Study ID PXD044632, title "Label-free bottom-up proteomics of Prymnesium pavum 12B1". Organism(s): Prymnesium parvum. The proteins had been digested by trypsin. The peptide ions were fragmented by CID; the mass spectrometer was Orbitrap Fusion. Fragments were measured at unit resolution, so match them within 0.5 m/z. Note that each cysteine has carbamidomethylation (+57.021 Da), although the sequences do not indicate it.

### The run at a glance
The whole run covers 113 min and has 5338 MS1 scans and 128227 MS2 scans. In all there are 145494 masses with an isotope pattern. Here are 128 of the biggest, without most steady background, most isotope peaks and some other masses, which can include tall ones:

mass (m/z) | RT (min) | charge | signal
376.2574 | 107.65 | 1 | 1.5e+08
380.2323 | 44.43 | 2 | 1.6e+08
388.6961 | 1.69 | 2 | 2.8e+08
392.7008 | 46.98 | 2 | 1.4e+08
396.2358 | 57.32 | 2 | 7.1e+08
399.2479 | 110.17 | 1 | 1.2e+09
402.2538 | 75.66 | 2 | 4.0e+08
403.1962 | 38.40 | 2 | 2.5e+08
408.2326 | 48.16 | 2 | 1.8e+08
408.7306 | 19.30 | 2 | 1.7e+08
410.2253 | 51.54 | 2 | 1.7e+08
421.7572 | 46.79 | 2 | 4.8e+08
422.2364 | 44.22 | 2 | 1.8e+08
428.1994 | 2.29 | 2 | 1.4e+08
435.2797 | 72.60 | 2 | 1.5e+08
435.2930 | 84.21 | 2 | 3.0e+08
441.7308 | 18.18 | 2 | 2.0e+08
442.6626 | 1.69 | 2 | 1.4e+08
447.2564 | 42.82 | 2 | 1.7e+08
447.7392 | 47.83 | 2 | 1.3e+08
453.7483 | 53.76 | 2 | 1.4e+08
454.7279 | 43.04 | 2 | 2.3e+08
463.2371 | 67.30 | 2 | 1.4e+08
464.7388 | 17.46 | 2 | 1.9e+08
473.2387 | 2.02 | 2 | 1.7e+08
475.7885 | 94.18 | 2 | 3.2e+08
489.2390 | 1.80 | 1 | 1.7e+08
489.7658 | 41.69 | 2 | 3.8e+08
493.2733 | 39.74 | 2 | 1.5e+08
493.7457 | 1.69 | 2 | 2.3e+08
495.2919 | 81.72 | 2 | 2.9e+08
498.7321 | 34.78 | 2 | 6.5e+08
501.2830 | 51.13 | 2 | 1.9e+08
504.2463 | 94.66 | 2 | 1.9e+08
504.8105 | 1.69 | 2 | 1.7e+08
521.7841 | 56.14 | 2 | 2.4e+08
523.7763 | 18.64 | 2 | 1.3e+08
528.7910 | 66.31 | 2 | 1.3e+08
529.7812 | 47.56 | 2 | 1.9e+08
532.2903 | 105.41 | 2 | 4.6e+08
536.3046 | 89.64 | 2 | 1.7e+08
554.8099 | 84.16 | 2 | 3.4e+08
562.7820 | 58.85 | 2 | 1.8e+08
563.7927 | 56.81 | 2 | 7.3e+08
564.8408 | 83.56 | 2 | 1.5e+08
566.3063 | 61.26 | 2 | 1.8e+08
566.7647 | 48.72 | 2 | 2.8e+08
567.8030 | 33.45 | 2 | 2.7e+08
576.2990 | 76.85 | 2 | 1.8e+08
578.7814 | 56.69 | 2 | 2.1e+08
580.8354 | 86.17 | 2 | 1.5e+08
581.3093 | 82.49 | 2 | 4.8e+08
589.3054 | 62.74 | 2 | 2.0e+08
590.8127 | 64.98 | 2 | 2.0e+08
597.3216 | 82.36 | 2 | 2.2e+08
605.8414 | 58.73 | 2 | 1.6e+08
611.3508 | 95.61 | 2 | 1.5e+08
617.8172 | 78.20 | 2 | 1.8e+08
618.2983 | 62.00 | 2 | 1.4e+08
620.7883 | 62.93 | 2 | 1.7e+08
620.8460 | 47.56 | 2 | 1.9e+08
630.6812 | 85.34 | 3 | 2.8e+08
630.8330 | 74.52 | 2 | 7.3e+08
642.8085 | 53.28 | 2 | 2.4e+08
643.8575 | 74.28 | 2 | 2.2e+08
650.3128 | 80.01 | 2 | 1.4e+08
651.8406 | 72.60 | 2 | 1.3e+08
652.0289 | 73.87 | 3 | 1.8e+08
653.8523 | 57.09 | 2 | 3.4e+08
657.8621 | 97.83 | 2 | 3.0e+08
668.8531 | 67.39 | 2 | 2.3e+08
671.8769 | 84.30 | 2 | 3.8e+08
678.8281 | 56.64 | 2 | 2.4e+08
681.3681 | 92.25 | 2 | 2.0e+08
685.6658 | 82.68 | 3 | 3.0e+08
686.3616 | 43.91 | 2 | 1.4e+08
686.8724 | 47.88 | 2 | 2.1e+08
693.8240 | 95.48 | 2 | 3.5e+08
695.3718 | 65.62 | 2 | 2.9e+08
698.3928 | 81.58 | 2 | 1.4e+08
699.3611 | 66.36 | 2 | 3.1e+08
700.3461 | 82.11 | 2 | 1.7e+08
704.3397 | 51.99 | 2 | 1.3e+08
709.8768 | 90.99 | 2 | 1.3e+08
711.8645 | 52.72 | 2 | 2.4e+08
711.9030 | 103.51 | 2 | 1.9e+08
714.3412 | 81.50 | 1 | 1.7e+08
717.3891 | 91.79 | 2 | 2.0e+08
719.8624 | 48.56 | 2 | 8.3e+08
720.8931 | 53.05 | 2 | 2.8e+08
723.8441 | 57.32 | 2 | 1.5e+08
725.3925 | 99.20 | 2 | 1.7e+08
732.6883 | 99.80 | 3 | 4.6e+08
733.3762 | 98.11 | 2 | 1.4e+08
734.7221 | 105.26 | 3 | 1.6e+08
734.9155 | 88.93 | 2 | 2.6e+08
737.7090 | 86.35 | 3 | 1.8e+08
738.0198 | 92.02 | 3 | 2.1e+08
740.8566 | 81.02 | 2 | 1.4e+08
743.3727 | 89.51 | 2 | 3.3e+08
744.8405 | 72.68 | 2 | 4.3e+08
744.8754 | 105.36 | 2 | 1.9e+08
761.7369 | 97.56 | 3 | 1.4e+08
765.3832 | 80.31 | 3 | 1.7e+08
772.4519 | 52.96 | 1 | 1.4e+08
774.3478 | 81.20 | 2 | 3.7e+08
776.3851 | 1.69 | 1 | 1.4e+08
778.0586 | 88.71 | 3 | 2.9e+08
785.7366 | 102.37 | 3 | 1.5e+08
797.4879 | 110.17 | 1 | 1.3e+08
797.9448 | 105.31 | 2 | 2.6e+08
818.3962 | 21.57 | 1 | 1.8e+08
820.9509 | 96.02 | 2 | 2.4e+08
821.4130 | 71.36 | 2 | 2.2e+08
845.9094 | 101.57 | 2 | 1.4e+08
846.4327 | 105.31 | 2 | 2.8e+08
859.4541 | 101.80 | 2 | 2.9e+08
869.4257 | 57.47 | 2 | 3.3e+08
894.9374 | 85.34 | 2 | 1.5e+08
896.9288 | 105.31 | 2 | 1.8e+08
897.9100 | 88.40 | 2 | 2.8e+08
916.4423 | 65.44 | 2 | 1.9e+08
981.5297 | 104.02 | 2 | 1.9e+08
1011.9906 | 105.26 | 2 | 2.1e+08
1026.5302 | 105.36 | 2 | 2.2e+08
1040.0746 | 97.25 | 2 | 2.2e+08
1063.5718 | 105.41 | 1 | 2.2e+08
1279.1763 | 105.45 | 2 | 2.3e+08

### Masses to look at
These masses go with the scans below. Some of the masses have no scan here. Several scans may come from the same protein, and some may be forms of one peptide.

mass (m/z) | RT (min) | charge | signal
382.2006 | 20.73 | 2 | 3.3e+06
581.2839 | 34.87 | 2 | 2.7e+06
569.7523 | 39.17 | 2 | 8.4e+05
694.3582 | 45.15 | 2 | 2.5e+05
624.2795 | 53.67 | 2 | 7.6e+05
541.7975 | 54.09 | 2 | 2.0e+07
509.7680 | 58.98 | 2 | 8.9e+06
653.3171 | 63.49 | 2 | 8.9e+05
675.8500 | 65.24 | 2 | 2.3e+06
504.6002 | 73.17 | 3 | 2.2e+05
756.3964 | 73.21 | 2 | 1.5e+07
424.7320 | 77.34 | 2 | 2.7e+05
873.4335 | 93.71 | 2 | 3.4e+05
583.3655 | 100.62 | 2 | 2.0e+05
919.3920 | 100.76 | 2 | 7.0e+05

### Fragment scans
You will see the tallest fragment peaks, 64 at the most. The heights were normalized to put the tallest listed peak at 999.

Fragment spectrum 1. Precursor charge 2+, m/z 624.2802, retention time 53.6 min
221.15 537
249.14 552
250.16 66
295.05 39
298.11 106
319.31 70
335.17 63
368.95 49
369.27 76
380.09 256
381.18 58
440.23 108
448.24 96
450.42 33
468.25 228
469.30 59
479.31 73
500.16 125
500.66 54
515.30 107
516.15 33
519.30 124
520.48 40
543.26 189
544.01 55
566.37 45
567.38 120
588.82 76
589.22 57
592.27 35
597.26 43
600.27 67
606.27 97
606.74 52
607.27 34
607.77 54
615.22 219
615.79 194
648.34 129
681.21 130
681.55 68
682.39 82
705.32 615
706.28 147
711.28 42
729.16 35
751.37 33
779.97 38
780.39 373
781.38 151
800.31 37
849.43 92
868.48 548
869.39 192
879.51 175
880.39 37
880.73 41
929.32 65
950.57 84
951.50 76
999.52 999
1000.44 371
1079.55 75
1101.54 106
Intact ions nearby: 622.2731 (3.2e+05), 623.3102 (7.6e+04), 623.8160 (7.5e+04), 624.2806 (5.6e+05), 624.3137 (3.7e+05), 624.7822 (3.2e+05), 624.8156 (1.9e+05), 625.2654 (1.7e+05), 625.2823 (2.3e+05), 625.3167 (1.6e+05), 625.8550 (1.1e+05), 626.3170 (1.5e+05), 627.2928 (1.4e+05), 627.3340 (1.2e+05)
Best hit: TFMYGEAEATK
Match confidence: very high, 99%
Fragment ions:
221.15 537 a2
249.14 552 b2
250.16 66 ?
295.05 39 ?
298.11 106 ?
319.31 70 y3
335.17 63 ?
368.95 49 ?
369.27 76 ?
380.09 256 b3
381.18 58 b3 isotope
440.23 108 ?
448.24 96 y4
450.42 33 ?
468.25 228 ?
469.30 59 ?
479.31 73 ?
500.16 125 y9++
500.66 54 ?
515.30 107 a4
516.15 33 ?
519.30 124 y5
520.48 40 y5 isotope
543.26 189 b4
544.01 55 ?
566.37 45 ?
567.38 120 ?
588.82 76 ?
589.22 57 ?
592.27 35 ?
597.26 43 ?
600.27 67 b5
606.27 97 ?
606.74 52 ?
607.27 34 ?
607.77 54 ?
615.22 219 precursor-H2O++
615.79 194 ?
648.34 129 y6
681.21 130 ?
681.55 68 ?
682.39 82 ?
705.32 615 y7
706.28 147 y7 isotope
711.28 42 b6-H2O
729.16 35 ?
751.37 33 ?
779.97 38 ?
780.39 373 ?
781.38 151 ?
800.31 37 b7
849.43 92 ?
868.48 548 y8
869.39 192 y8 isotope
879.51 175 ?
880.39 37 ?
880.73 41 ?
929.32 65 b8
950.57 84 ?
951.50 76 ?
999.52 999 y9
1000.44 371 ?
1079.55 75 ?
1101.54 106 b10

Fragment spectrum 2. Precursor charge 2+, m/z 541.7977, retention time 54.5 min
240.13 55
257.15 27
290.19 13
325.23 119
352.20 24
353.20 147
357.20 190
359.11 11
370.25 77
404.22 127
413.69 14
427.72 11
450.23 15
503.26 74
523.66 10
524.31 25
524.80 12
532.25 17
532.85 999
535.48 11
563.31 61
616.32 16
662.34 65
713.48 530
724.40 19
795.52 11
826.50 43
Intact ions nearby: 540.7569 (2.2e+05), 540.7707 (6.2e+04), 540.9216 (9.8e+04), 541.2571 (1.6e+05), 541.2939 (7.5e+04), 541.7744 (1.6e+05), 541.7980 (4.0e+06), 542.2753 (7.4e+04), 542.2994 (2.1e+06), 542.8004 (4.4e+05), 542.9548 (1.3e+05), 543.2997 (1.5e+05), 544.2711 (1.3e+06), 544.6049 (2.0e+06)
Best hit: no confident match

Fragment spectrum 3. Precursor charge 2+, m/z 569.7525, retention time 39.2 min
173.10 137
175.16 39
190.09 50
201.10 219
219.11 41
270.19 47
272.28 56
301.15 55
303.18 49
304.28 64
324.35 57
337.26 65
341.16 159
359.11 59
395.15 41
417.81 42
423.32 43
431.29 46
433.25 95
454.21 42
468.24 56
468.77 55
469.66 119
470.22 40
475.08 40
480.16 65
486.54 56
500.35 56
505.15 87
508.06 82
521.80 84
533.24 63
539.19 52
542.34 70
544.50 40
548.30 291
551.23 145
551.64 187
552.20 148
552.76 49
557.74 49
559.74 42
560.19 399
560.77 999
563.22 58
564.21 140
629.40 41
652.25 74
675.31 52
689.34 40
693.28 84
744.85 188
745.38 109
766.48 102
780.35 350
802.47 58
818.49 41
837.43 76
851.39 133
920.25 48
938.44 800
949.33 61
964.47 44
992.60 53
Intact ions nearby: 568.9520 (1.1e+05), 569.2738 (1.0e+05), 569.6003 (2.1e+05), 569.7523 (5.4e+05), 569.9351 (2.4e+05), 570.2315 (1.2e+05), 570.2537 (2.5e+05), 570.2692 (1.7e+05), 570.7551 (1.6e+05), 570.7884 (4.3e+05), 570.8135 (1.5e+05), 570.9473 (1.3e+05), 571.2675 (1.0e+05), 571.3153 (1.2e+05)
Best hit: SLSASEMEER
Match confidence: very high, 99%
Fragment ions:
173.10 137 a2
175.16 39 y1
190.09 50 ?
201.10 219 b2
219.11 41 ?
270.19 47 b3-H2O
272.28 56 ?
301.15 55 ?
303.18 49 ?
304.28 64 y2
324.35 57 ?
337.26 65 ?
341.16 159 b4-H2O
359.11 59 ?
395.15 41 ?
417.81 42 ?
423.32 43 ?
431.29 46 ?
433.25 95 y3
454.21 42 ?
468.24 56 ?
468.77 55 ?
469.66 119 y8++
470.22 40 ?
475.08 40 ?
480.16 65 ?
486.54 56 ?
500.35 56 ?
505.15 87 ?
508.06 82 ?
521.80 84 ?
533.24 63 ?
539.19 52 ?
542.34 70 ?
544.50 40 ?
548.30 291 ?
551.23 145 ?
551.64 187 ?
552.20 148 ?
552.76 49 ?
557.74 49 ?
559.74 42 ?
560.19 399 ?
560.77 999 precursor-H2O++
563.22 58 ?
564.21 140 y4
629.40 41 ?
652.25 74 ?
675.31 52 y5-H2O
689.34 40 ?
693.28 84 y5
744.85 188 ?
745.38 109 ?
766.48 102 ?
780.35 350 y6
802.47 58 ?
818.49 41 ?
837.43 76 ?
851.39 133 y7
920.25 48 ?
938.44 800 y8
949.33 61 ?
964.47 44 b9
992.60 53 ?

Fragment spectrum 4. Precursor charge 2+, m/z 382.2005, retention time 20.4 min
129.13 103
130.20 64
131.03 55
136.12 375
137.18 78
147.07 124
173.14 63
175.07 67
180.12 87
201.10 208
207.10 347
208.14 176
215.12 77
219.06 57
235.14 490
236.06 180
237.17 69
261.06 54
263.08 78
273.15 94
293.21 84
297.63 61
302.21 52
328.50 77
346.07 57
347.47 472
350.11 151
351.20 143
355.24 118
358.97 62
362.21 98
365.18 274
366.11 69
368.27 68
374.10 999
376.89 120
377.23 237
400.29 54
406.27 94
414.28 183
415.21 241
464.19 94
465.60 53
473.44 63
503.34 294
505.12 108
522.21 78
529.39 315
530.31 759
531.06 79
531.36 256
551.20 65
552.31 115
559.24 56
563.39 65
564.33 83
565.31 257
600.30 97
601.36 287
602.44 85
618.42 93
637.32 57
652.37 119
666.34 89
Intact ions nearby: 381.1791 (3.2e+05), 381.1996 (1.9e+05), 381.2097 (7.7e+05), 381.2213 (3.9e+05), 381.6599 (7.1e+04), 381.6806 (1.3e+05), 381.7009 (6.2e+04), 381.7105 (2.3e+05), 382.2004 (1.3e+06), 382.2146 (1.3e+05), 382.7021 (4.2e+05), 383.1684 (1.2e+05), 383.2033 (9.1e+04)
Best hit: YADPAVK
Match confidence: low, 40%
Fragment ions:
129.13 103 y1-H2O
130.20 64 ?
131.03 55 ?
136.12 375 ?
137.18 78 ?
147.07 124 y1
173.14 63 ?
175.07 67 ?
180.12 87 ?
201.10 208 ?
207.10 347 a2
208.14 176 ?
215.12 77 ?
219.06 57 ?
235.14 490 b2
236.06 180 ?
237.17 69 ?
261.06 54 ?
263.08 78 ?
273.15 94 ?
293.21 84 ?
297.63 61 ?
302.21 52 ?
328.50 77 ?
346.07 57 ?
347.47 472 ?
350.11 151 b3
351.20 143 ?
355.24 118 ?
358.97 62 ?
362.21 98 ?
365.18 274 ?
366.11 69 ?
368.27 68 ?
374.10 999 precursor-NH3++
376.89 120 ?
377.23 237 ?
400.29 54 ?
406.27 94 ?
414.28 183 y4
415.21 241 ?
464.19 94 ?
465.60 53 ?
473.44 63 ?
503.34 294 ?
505.12 108 ?
522.21 78 ?
529.39 315 y5
530.31 759 ?
531.06 79 ?
531.36 256 ?
551.20 65 ?
552.31 115 ?
559.24 56 ?
563.39 65 ?
564.33 83 ?
565.31 257 ?
600.30 97 y6
601.36 287 ?
602.44 85 ?
618.42 93 ?
637.32 57 ?
652.37 119 ?
666.34 89 ?

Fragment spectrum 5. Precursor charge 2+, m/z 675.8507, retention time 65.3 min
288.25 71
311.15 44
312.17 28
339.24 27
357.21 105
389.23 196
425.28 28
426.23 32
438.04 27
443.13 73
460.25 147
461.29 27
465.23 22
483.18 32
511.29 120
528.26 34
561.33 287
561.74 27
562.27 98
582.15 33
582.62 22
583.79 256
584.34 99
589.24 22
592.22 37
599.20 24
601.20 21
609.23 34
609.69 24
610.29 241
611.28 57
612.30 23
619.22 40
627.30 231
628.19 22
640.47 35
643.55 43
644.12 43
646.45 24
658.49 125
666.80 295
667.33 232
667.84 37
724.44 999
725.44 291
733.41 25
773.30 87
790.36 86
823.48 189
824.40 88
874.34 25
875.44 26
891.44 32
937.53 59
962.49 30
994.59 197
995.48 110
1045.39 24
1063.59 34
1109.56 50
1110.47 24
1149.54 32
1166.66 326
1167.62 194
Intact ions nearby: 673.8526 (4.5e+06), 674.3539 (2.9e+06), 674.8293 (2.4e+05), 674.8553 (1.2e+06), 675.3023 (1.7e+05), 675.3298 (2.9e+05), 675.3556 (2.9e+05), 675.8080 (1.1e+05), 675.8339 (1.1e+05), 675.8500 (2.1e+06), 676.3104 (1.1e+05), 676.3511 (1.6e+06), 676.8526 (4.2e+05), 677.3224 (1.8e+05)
Best hit: AIGDGNVYTATIR
Match confidence: very high, 99%
Fragment ions:
288.25 71 y2
311.15 44 ?
312.17 28 ?
339.24 27 b4-H2O
357.21 105 b4
389.23 196 y3
425.28 28 ?
426.23 32 ?
438.04 27 ?
443.13 73 ?
460.25 147 y4
461.29 27 y4 isotope
465.23 22 ?
483.18 32 ?
511.29 120 b6-NH3
528.26 34 b6
561.33 287 y5
561.74 27 ?
562.27 98 ?
582.15 33 ?
582.62 22 ?
583.79 256 y11++
584.34 99 ?
589.24 22 ?
592.22 37 ?
599.20 24 ?
601.20 21 ?
609.23 34 b7-H2O
609.69 24 ?
610.29 241 b7-NH3
611.28 57 b7-NH3 isotope
612.30 23 ?
619.22 40 ?
627.30 231 b7
628.19 22 b7 isotope
640.47 35 y12++
643.55 43 ?
644.12 43 ?
646.45 24 ?
658.49 125 ?
666.80 295 precursor-H2O++
667.33 232 ?
667.84 37 ?
724.44 999 y6
725.44 291 y6 isotope
733.41 25 ?
773.30 87 b8-NH3
790.36 86 b8
823.48 189 y7
824.40 88 y7 isotope
874.34 25 b9-NH3
875.44 26 ?
891.44 32 b9
937.53 59 y8
962.49 30 b10
994.59 197 y9
995.48 110 y9 isotope
1045.39 24 ?
1063.59 34 b11
1109.56 50 y10
1110.47 24 y10 isotope
1149.54 32 y11-NH3
1166.66 326 y11
1167.62 194 y11 isotope

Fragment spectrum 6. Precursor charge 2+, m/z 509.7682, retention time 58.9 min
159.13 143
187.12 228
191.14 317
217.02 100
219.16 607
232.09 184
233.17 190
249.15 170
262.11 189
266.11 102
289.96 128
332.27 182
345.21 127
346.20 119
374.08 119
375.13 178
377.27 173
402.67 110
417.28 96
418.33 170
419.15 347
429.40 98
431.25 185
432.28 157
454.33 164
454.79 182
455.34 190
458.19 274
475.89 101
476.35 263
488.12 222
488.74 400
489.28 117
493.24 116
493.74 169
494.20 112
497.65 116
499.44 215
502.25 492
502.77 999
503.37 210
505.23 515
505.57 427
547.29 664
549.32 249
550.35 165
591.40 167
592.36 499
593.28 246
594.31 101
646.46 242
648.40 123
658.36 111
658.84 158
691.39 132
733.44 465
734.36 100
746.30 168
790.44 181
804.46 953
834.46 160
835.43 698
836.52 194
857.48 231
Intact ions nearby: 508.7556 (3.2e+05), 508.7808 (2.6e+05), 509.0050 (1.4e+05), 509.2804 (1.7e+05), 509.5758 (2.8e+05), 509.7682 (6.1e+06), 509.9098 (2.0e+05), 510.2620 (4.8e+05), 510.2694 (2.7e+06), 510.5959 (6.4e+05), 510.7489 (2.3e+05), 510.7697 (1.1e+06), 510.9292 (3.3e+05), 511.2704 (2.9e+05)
Best hit: none found

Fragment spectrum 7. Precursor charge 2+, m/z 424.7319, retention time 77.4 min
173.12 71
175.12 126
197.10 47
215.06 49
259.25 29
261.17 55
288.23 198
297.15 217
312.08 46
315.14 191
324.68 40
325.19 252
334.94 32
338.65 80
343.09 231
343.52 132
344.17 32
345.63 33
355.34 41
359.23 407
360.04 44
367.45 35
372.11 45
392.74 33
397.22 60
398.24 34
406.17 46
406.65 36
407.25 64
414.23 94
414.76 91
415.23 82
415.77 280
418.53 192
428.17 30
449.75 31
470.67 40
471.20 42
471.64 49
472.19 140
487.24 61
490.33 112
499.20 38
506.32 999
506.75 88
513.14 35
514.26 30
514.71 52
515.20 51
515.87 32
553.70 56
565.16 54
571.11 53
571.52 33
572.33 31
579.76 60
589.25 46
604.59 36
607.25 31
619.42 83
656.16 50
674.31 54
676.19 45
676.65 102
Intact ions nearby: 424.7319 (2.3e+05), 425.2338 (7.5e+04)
Best hit: GDGLFALR
Match confidence: high, 95%
Fragment ions:
173.12 71 b2
175.12 126 y1
197.10 47 ?
215.06 49 ?
259.25 29 ?
261.17 55 ?
288.23 198 y2
297.15 217 ?
312.08 46 ?
315.14 191 ?
324.68 40 ?
325.19 252 b4-H2O
334.94 32 ?
338.65 80 y6++
343.09 231 b4
343.52 132 ?
344.17 32 ?
345.63 33 ?
355.34 41 ?
359.23 407 y3
360.04 44 y3 isotope
367.45 35 ?
372.11 45 ?
392.74 33 ?
397.22 60 ?
398.24 34 ?
406.17 46 ?
406.65 36 ?
407.25 64 ?
414.23 94 ?
414.76 91 ?
415.23 82 ?
415.77 280 precursor-H2O++
418.53 192 ?
428.17 30 ?
449.75 31 ?
470.67 40 ?
471.20 42 ?
471.64 49 ?
472.19 140 b5-H2O
487.24 61 ?
490.33 112 b5
499.20 38 ?
506.32 999 y4
506.75 88 ?
513.14 35 ?
514.26 30 ?
514.71 52 ?
515.20 51 ?
515.87 32 ?
553.70 56 ?
565.16 54 ?
571.11 53 ?
571.52 33 ?
572.33 31 ?
579.76 60 ?
589.25 46 ?
604.59 36 ?
607.25 31 ?
619.42 83 y5
656.16 50 ?
674.31 54 b7
676.19 45 ?
676.65 102 ?

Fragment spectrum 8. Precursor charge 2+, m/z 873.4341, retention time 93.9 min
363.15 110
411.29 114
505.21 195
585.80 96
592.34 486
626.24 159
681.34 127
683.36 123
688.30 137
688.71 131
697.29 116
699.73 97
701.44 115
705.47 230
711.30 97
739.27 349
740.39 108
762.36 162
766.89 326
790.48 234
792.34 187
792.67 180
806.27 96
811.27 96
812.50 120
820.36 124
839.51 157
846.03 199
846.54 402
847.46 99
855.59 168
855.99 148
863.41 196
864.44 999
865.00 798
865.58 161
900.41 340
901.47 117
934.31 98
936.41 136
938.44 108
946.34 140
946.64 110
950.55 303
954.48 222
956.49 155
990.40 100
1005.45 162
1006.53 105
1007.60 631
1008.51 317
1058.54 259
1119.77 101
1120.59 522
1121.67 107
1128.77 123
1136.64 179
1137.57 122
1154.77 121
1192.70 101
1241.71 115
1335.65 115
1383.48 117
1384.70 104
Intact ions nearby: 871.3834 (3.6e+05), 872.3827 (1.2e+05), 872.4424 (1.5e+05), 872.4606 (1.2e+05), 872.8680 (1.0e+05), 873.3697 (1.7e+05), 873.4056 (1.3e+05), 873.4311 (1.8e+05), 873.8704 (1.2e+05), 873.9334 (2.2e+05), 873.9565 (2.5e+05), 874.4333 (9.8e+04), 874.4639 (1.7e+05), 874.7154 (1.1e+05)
Best hit: VFDTYLGSASISCGLR
Match confidence: high, 90%
Fragment ions:
363.15 110 ?
411.29 114 ?
505.21 195 y4
585.80 96 ?
592.34 486 y5
626.24 159 b5
681.34 127 ?
683.36 123 ?
688.30 137 y6-NH3
688.71 131 ?
697.29 116 ?
699.73 97 ?
701.44 115 ?
705.47 230 y6
711.30 97 a6
739.27 349 b6
740.39 108 b6 isotope
762.36 162 ?
766.89 326 ?
790.48 234 ?
792.34 187 y7
792.67 180 ?
806.27 96 ?
811.27 96 ?
812.50 120 ?
820.36 124 ?
839.51 157 ?
846.03 199 ?
846.54 402 ?
847.46 99 ?
855.59 168 ?
855.99 148 ?
863.41 196 y8
864.44 999 precursor-H2O++
865.00 798 ?
865.58 161 ?
900.41 340 ?
901.47 117 ?
934.31 98 ?
936.41 136 b9-H2O
938.44 108 ?
946.34 140 ?
946.64 110 ?
950.55 303 y9
954.48 222 b9
956.49 155 ?
990.40 100 ?
1005.45 162 ?
1006.53 105 ?
1007.60 631 y10
1008.51 317 y10 isotope
1058.54 259 ?
1119.77 101 ?
1120.59 522 y11
1121.67 107 y11 isotope
1128.77 123 ?
1136.64 179 b11-H2O
1137.57 122 b11-H2O isotope
1154.77 121 b11
1192.70 101 ?
1241.71 115 b12
1335.65 115 ?
1383.48 117 ?
1384.70 104 ?

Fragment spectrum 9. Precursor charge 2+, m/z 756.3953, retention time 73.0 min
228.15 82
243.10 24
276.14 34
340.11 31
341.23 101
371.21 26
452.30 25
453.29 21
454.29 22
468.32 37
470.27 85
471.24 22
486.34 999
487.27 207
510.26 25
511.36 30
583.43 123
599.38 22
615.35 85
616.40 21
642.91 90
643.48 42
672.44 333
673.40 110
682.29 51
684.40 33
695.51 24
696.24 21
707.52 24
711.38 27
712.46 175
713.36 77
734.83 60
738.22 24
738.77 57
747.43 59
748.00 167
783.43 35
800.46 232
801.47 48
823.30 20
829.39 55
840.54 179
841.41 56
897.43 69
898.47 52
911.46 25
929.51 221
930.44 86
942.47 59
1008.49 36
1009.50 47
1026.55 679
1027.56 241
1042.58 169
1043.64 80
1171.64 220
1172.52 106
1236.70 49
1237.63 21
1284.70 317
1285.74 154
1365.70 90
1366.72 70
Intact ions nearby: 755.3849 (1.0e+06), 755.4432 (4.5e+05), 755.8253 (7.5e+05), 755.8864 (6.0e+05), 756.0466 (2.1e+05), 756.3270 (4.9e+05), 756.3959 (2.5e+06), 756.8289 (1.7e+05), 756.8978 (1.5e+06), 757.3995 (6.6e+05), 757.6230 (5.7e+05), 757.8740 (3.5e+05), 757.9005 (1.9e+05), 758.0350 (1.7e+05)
Best hit: VQIELEQGEPLEK
Match confidence: very high, 99%
Fragment ions:
228.15 82 b2
243.10 24 ?
276.14 34 y2
340.11 31 ?
341.23 101 b3
371.21 26 y3-H2O
452.30 25 b4-H2O
453.29 21 ?
454.29 22 ?
468.32 37 y4-H2O
470.27 85 b4
471.24 22 b4 isotope
486.34 999 y4
487.27 207 y4 isotope
510.26 25 ?
511.36 30 ?
583.43 123 b5
599.38 22 ?
615.35 85 y5
616.40 21 y5 isotope
642.91 90 y11++
643.48 42 ?
672.44 333 y6
673.40 110 y6 isotope
682.29 51 ?
684.40 33 a6
695.51 24 b6-NH3
696.24 21 ?
707.52 24 ?
711.38 27 ?
712.46 175 b6
713.36 77 b6 isotope
734.83 60 ?
738.22 24 ?
738.77 57 ?
747.43 59 precursor-H2O++
748.00 167 ?
783.43 35 y7-NH3
800.46 232 y7
801.47 48 y7 isotope
823.30 20 ?
829.39 55 ?
840.54 179 b7
841.41 56 b7 isotope
897.43 69 b8
898.47 52 ?
911.46 25 y8-H2O
929.51 221 y8
930.44 86 y8 isotope
942.47 59 ?
1008.49 36 b9-H2O
1009.50 47 b9-NH3
1026.55 679 b9
1027.56 241 b9 isotope
1042.58 169 y9
1043.64 80 y9 isotope
1171.64 220 y10
1172.52 106 y10 isotope
1236.70 49 b11
1237.63 21 b11 isotope
1284.70 317 y11
1285.74 154 y11 isotope
1365.70 90 b12
1366.72 70 b12 isotope

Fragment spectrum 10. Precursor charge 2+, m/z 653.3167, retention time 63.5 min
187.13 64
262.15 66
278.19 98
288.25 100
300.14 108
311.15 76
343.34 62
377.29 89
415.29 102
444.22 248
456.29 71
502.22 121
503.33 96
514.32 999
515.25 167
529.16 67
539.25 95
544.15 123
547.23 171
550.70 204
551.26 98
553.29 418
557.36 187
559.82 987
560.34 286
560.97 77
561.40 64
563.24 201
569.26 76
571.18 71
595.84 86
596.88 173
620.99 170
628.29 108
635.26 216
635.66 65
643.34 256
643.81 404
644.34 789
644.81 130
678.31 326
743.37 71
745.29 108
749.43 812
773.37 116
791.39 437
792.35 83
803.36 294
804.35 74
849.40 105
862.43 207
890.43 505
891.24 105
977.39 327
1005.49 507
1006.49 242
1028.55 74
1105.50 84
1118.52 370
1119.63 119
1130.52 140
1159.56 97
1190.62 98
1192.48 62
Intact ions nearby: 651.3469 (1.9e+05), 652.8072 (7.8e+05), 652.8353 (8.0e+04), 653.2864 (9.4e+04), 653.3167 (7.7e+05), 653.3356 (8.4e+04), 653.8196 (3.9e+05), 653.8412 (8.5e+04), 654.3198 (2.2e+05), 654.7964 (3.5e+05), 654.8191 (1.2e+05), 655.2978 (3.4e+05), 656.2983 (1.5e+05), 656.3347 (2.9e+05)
Best hit: ISQDLADDAVMK
Match confidence: very high, 99%
Fragment ions:
187.13 64 ?
262.15 66 ?
278.19 98 y2
288.25 100 ?
300.14 108 ?
311.15 76 b3-H2O
343.34 62 ?
377.29 89 y3
415.29 102 ?
444.22 248 b4
456.29 71 ?
502.22 121 ?
503.33 96 ?
514.32 999 ?
515.25 167 ?
529.16 67 a5
539.25 95 b5-H2O
544.15 123 ?
547.23 171 ?
550.70 204 ?
551.26 98 ?
553.29 418 y10++
557.36 187 b5
559.82 987 ?
560.34 286 ?
560.97 77 ?
561.40 64 ?
563.24 201 y5
569.26 76 ?
571.18 71 ?
595.84 86 ?
596.88 173 y11++
620.99 170 ?
628.29 108 b6
635.26 216 ?
635.66 65 ?
643.34 256 ?
643.81 404 ?
644.34 789 precursor-H2O++
644.81 130 ?
678.31 326 y6
743.37 71 b7
745.29 108 ?
749.43 812 y7
773.37 116 ?
791.39 437 ?
792.35 83 ?
803.36 294 ?
804.35 74 ?
849.40 105 ?
862.43 207 y8
890.43 505 ?
891.24 105 ?
977.39 327 y9
1005.49 507 ?
1006.49 242 ?
1028.55 74 b10
1105.50 84 y10
1118.52 370 ?
1119.63 119 ?
1130.52 140 ?
1159.56 97 b11
1190.62 98 ?
1192.48 62 y11

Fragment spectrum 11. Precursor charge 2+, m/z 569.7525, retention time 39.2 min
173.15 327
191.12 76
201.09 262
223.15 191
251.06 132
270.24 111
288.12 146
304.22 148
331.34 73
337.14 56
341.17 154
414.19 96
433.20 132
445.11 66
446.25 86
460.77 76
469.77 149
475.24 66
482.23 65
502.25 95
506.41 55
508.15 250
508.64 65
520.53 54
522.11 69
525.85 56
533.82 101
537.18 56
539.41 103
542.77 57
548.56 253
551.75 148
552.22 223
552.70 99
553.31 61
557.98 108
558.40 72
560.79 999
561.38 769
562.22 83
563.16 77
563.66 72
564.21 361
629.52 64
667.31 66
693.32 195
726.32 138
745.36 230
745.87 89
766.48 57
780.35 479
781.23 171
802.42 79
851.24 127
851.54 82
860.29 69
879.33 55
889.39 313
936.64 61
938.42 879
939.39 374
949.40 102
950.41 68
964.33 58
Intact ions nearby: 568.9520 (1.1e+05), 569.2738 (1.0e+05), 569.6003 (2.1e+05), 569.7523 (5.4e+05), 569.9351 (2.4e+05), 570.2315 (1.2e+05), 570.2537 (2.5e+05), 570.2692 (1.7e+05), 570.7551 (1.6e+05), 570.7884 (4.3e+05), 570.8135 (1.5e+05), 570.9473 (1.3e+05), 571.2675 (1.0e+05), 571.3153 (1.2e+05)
The same precursor as scan 3 and at about the same time. Shared peaks include scan 3's y2, y3, y4, y5, y6, y7, y8 and y8++.
Best hit: SLSASEMEER
Match confidence: very high, 99%
Fragment ions:
173.15 327 a2
191.12 76 ?
201.09 262 b2
223.15 191 ?
251.06 132 ?
270.24 111 b3-H2O
288.12 146 b3
304.22 148 y2
331.34 73 a4
337.14 56 ?
341.17 154 b4-H2O
414.19 96 ?
433.20 132 y3
445.11 66 ?
446.25 86 b5
460.77 76 ?
469.77 149 y8++
475.24 66 ?
482.23 65 ?
502.25 95 ?
506.41 55 ?
508.15 250 ?
508.64 65 ?
520.53 54 ?
522.11 69 ?
525.85 56 ?
533.82 101 ?
537.18 56 ?
539.41 103 ?
542.77 57 ?
548.56 253 ?
551.75 148 ?
552.22 223 ?
552.70 99 ?
553.31 61 ?
557.98 108 ?
558.40 72 ?
560.79 999 precursor-H2O++
561.38 769 ?
562.22 83 ?
563.16 77 ?
563.66 72 ?
564.21 361 y4
629.52 64 ?
667.31 66 ?
693.32 195 y5
726.32 138 ?
745.36 230 ?
745.87 89 ?
766.48 57 ?
780.35 479 y6
781.23 171 y6 isotope
802.42 79 ?
851.24 127 y7
851.54 82 ?
860.29 69 ?
879.33 55 ?
889.39 313 ?
936.64 61 ?
938.42 879 y8
939.39 374 y8 isotope
949.40 102 ?
950.41 68 ?
964.33 58 b9

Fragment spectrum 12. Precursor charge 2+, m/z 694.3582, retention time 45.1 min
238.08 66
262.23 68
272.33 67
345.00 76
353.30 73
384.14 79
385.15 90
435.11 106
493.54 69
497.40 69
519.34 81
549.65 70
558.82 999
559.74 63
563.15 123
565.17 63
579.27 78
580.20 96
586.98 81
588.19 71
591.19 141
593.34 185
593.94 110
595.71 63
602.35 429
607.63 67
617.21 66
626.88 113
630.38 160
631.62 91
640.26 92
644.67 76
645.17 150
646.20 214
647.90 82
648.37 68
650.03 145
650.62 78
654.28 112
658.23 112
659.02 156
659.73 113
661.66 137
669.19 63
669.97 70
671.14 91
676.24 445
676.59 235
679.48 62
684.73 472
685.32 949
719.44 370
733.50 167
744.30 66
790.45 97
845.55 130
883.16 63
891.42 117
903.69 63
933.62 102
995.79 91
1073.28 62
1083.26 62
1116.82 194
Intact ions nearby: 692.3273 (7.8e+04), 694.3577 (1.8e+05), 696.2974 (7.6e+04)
Best hit: IASPQTAQDTLSR
Match confidence: very high, 99%
Fragment ions:
238.08 66 ?
262.23 68 y2
272.33 67 b3
345.00 76 ?
353.30 73 ?
384.14 79 ?
385.15 90 ?
435.11 106 ?
493.54 69 ?
497.40 69 b5
519.34 81 ?
549.65 70 ?
558.82 999 y10++
559.74 63 ?
563.15 123 ?
565.17 63 ?
579.27 78 ?
580.20 96 b6-H2O
586.98 81 ?
588.19 71 ?
591.19 141 y5
593.34 185 ?
593.94 110 ?
595.71 63 ?
602.35 429 y11++
607.63 67 ?
617.21 66 ?
626.88 113 ?
630.38 160 ?
631.62 91 ?
640.26 92 ?
644.67 76 ?
645.17 150 ?
646.20 214 ?
647.90 82 ?
648.37 68 ?
650.03 145 ?
650.62 78 ?
654.28 112 ?
658.23 112 ?
659.02 156 ?
659.73 113 ?
661.66 137 ?
669.19 63 b7
669.97 70 ?
671.14 91 ?
676.24 445 ?
676.59 235 ?
679.48 62 ?
684.73 472 ?
685.32 949 precursor-H2O++
719.44 370 y6
733.50 167 ?
744.30 66 ?
790.45 97 y7
845.55 130 ?
883.16 63 ?
891.42 117 y8
903.69 63 ?
933.62 102 ?
995.79 91 ?
1073.28 62 ?
1083.26 62 ?
1116.82 194 y10

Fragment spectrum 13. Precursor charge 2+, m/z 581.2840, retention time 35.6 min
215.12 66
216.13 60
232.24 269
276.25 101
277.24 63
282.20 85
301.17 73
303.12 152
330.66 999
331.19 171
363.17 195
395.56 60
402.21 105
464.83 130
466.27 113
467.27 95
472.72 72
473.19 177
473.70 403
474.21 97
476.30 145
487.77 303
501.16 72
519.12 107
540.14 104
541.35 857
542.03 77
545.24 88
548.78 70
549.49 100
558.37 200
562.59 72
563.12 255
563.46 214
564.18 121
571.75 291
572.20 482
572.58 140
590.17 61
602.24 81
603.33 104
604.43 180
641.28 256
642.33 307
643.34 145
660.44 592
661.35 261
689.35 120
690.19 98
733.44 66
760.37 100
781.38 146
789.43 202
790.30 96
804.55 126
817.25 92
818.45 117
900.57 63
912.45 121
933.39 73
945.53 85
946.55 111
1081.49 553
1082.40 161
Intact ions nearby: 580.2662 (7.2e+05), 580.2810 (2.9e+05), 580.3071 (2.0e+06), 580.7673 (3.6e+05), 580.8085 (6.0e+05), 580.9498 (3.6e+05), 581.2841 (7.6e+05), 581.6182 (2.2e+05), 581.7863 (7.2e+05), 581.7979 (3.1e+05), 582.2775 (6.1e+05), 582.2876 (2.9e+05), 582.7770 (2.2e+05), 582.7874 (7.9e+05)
Best hit: EVSNQQLMGR
Match confidence: very high, 98%
Fragment ions:
215.12 66 y2-NH3
216.13 60 ?
232.24 269 y2
276.25 101 ?
277.24 63 ?
282.20 85 ?
301.17 73 ?
303.12 152 ?
330.66 999 ?
331.19 171 ?
363.17 195 y3
395.56 60 ?
402.21 105 a4
464.83 130 ?
466.27 113 ?
467.27 95 ?
472.72 72 ?
473.19 177 ?
473.70 403 ?
474.21 97 ?
476.30 145 y4
487.77 303 ?
501.16 72 ?
519.12 107 ?
540.14 104 ?
541.35 857 b5-NH3
542.03 77 ?
545.24 88 ?
548.78 70 ?
549.49 100 ?
558.37 200 b5
562.59 72 ?
563.12 255 ?
563.46 214 ?
564.18 121 ?
571.75 291 ?
572.20 482 precursor-H2O++
572.58 140 ?
590.17 61 ?
602.24 81 ?
603.33 104 ?
604.43 180 y5
641.28 256 ?
642.33 307 ?
643.34 145 ?
660.44 592 ?
661.35 261 ?
689.35 120 ?
690.19 98 ?
733.44 66 ?
760.37 100 ?
781.38 146 b7-H2O
789.43 202 ?
790.30 96 ?
804.55 126 ?
817.25 92 ?
818.45 117 ?
900.57 63 ?
912.45 121 b8-H2O
933.39 73 ?
945.53 85 ?
946.55 111 ?
1081.49 553 ?
1082.40 161 ?

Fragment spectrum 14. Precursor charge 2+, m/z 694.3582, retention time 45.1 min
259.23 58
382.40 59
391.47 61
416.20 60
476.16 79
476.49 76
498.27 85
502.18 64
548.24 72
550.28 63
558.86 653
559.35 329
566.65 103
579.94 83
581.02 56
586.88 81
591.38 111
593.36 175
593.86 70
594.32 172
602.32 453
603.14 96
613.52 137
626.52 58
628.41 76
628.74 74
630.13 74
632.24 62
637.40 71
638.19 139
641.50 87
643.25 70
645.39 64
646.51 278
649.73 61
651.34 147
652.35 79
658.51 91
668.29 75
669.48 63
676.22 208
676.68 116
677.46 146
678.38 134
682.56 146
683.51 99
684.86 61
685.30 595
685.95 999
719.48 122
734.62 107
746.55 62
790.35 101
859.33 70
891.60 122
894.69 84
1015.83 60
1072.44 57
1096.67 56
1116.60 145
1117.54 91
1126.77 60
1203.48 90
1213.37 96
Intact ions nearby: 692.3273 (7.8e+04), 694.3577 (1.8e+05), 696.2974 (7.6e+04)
The same precursor as scan 12 and at about the same time. Shared peaks include scan 12's y5, y6, y7, y8, y10, y10++ and y11++.
Best hit: IASPQTAQDTLSR
Match confidence: very high, 99%
Fragment ions:
259.23 58 ?
382.40 59 ?
391.47 61 ?
416.20 60 ?
476.16 79 y4
476.49 76 ?
498.27 85 ?
502.18 64 ?
548.24 72 ?
550.28 63 ?
558.86 653 y10++
559.35 329 ?
566.65 103 ?
579.94 83 ?
581.02 56 ?
586.88 81 ?
591.38 111 y5
593.36 175 ?
593.86 70 ?
594.32 172 ?
602.32 453 y11++
603.14 96 ?
613.52 137 ?
626.52 58 ?
628.41 76 ?
628.74 74 ?
630.13 74 ?
632.24 62 ?
637.40 71 ?
638.19 139 y12++
641.50 87 ?
643.25 70 ?
645.39 64 ?
646.51 278 ?
649.73 61 ?
651.34 147 b7-H2O
652.35 79 ?
658.51 91 ?
668.29 75 ?
669.48 63 ?
676.22 208 ?
676.68 116 ?
677.46 146 ?
678.38 134 ?
682.56 146 ?
683.51 99 ?
684.86 61 ?
685.30 595 precursor-H2O++
685.95 999 ?
719.48 122 y6
734.62 107 ?
746.55 62 ?
790.35 101 y7
859.33 70 ?
891.60 122 y8
894.69 84 ?
1015.83 60 ?
1072.44 57 ?
1096.67 56 ?
1116.60 145 y10
1117.54 91 y10 isotope
1126.77 60 b11
1203.48 90 y11
1213.37 96 ?

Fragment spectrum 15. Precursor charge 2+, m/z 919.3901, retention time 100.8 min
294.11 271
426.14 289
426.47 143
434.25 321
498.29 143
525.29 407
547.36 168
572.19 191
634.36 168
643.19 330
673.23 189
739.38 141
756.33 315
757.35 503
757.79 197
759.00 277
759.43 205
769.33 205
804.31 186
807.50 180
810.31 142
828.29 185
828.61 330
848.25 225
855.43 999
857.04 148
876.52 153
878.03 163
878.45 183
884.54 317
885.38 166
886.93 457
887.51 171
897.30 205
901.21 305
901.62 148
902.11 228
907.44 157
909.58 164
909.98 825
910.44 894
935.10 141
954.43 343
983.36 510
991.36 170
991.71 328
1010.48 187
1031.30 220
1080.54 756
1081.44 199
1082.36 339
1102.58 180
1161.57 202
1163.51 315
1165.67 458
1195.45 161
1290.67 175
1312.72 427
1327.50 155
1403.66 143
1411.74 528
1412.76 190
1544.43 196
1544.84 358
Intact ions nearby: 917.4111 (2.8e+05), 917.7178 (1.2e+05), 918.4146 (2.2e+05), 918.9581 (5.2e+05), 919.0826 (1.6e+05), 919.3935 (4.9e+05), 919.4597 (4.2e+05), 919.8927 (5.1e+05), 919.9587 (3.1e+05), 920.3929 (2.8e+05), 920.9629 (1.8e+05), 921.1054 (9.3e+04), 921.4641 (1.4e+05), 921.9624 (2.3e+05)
Best hit: unidentified

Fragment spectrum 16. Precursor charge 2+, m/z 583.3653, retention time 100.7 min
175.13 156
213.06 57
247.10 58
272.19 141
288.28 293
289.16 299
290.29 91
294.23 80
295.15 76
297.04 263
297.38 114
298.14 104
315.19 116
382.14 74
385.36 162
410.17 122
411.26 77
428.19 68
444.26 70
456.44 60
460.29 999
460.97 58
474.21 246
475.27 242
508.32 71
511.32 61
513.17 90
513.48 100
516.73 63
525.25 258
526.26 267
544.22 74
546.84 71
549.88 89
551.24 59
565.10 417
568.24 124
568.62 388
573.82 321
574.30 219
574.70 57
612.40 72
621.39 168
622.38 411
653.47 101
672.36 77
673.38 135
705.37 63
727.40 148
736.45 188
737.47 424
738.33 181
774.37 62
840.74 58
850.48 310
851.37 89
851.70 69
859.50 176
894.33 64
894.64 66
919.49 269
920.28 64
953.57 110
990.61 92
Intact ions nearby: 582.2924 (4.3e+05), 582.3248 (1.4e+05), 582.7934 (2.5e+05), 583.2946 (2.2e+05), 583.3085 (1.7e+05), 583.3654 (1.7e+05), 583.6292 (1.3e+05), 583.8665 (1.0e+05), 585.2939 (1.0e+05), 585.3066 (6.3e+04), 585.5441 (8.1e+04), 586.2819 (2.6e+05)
Best hit: LVLLDVGALPR
Match confidence: high, 90%
Fragment ions:
175.13 156 y1
213.06 57 b2
247.10 58 ?
272.19 141 y2
288.28 293 ?
289.16 299 ?
290.29 91 ?
294.23 80 ?
295.15 76 ?
297.04 263 ?
297.38 114 ?
298.14 104 ?
315.19 116 ?
382.14 74 ?
385.36 162 y3
410.17 122 ?
411.26 77 ?
428.19 68 ?
444.26 70 ?
456.44 60 y4
460.29 999 ?
460.97 58 ?
474.21 246 ?
475.27 242 ?
508.32 71 ?
511.32 61 ?
513.17 90 ?
513.48 100 y5
516.73 63 ?
525.25 258 ?
526.26 267 ?
544.22 74 ?
546.84 71 ?
549.88 89 ?
551.24 59 ?
565.10 417 ?
568.24 124 ?
568.62 388 ?
573.82 321 ?
574.30 219 precursor-H2O++
574.70 57 ?
612.40 72 y6
621.39 168 ?
622.38 411 ?
653.47 101 b6
672.36 77 ?
673.38 135 ?
705.37 63 ?
727.40 148 y7
736.45 188 ?
737.47 424 ?
738.33 181 ?
774.37 62 ?
840.74 58 ?
850.48 310 ?
851.37 89 ?
851.70 69 ?
859.50 176 ?
894.33 64 ?
894.64 66 b9
919.49 269 ?
920.28 64 ?
953.57 110 y9
990.61 92 ?

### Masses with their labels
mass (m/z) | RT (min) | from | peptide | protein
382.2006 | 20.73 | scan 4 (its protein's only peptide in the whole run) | YADPAVK (only a guess) | Light harvesting protein (A0AB34IEY7), if the peptide is right (rests on one peptide)
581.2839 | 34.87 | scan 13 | EVSNQQLMGR | Thioredoxin domain-containing protein (A0AB34JBU3)
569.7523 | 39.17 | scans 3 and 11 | SLSASEMEER | Thioredoxin domain-containing protein (A0AB34JBU3)
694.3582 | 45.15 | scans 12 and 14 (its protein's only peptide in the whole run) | IASPQTAQDTLSR | EF-hand domain-containing protein (A0AB34J911) (rests on one peptide)
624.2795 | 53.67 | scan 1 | TFMYGEAEATK | NAD(P)-binding domain-containing protein (A0AB34IA52)
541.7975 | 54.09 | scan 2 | no label | -
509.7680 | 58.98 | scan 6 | no label | -
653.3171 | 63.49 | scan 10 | ISQDLADDAVMK | NAD(P)-binding domain-containing protein (A0AB34IA52)
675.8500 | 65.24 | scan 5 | AIGDGNVYTATIR | NAD(P)-binding domain-containing protein (A0AB34IA52)
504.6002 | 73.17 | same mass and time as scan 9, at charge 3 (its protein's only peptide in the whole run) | VQIELEQGEPLEK | 30S ribosomal protein S21 (A0AB34JW40) (rests on one peptide)
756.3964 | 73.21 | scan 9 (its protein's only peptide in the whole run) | VQIELEQGEPLEK | 30S ribosomal protein S21 (A0AB34JW40) (rests on one peptide)
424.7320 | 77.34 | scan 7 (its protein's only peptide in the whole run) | GDGLFALR | SET domain-containing protein (A0AB34KB89) (rests on one peptide)
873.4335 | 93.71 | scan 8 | VFDTYLGSASISCGLR | NAD(P)-binding domain-containing protein (A0AB34IA52)
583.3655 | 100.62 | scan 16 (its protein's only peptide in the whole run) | LVLLDVGALPR | AB hydrolase-1 domain-containing protein (A0AB34IX13) (rests on one peptide)
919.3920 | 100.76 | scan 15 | no label | -

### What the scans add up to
- Scans 1, 5, 8 and 10: 4 peptides of NAD(P)-binding domain-containing protein (AB1Y20_016548, A0AB34IA52). These scans cover residues 195-205, 264-279, 327-339 and 523-534 of its 587 residues.
- Scans 3, 11 and 13: 2 peptides of Thioredoxin domain-containing protein (AB1Y20_002592, A0AB34JBU3). These scans cover residues 110-119 and 243-252 of its 293 residues.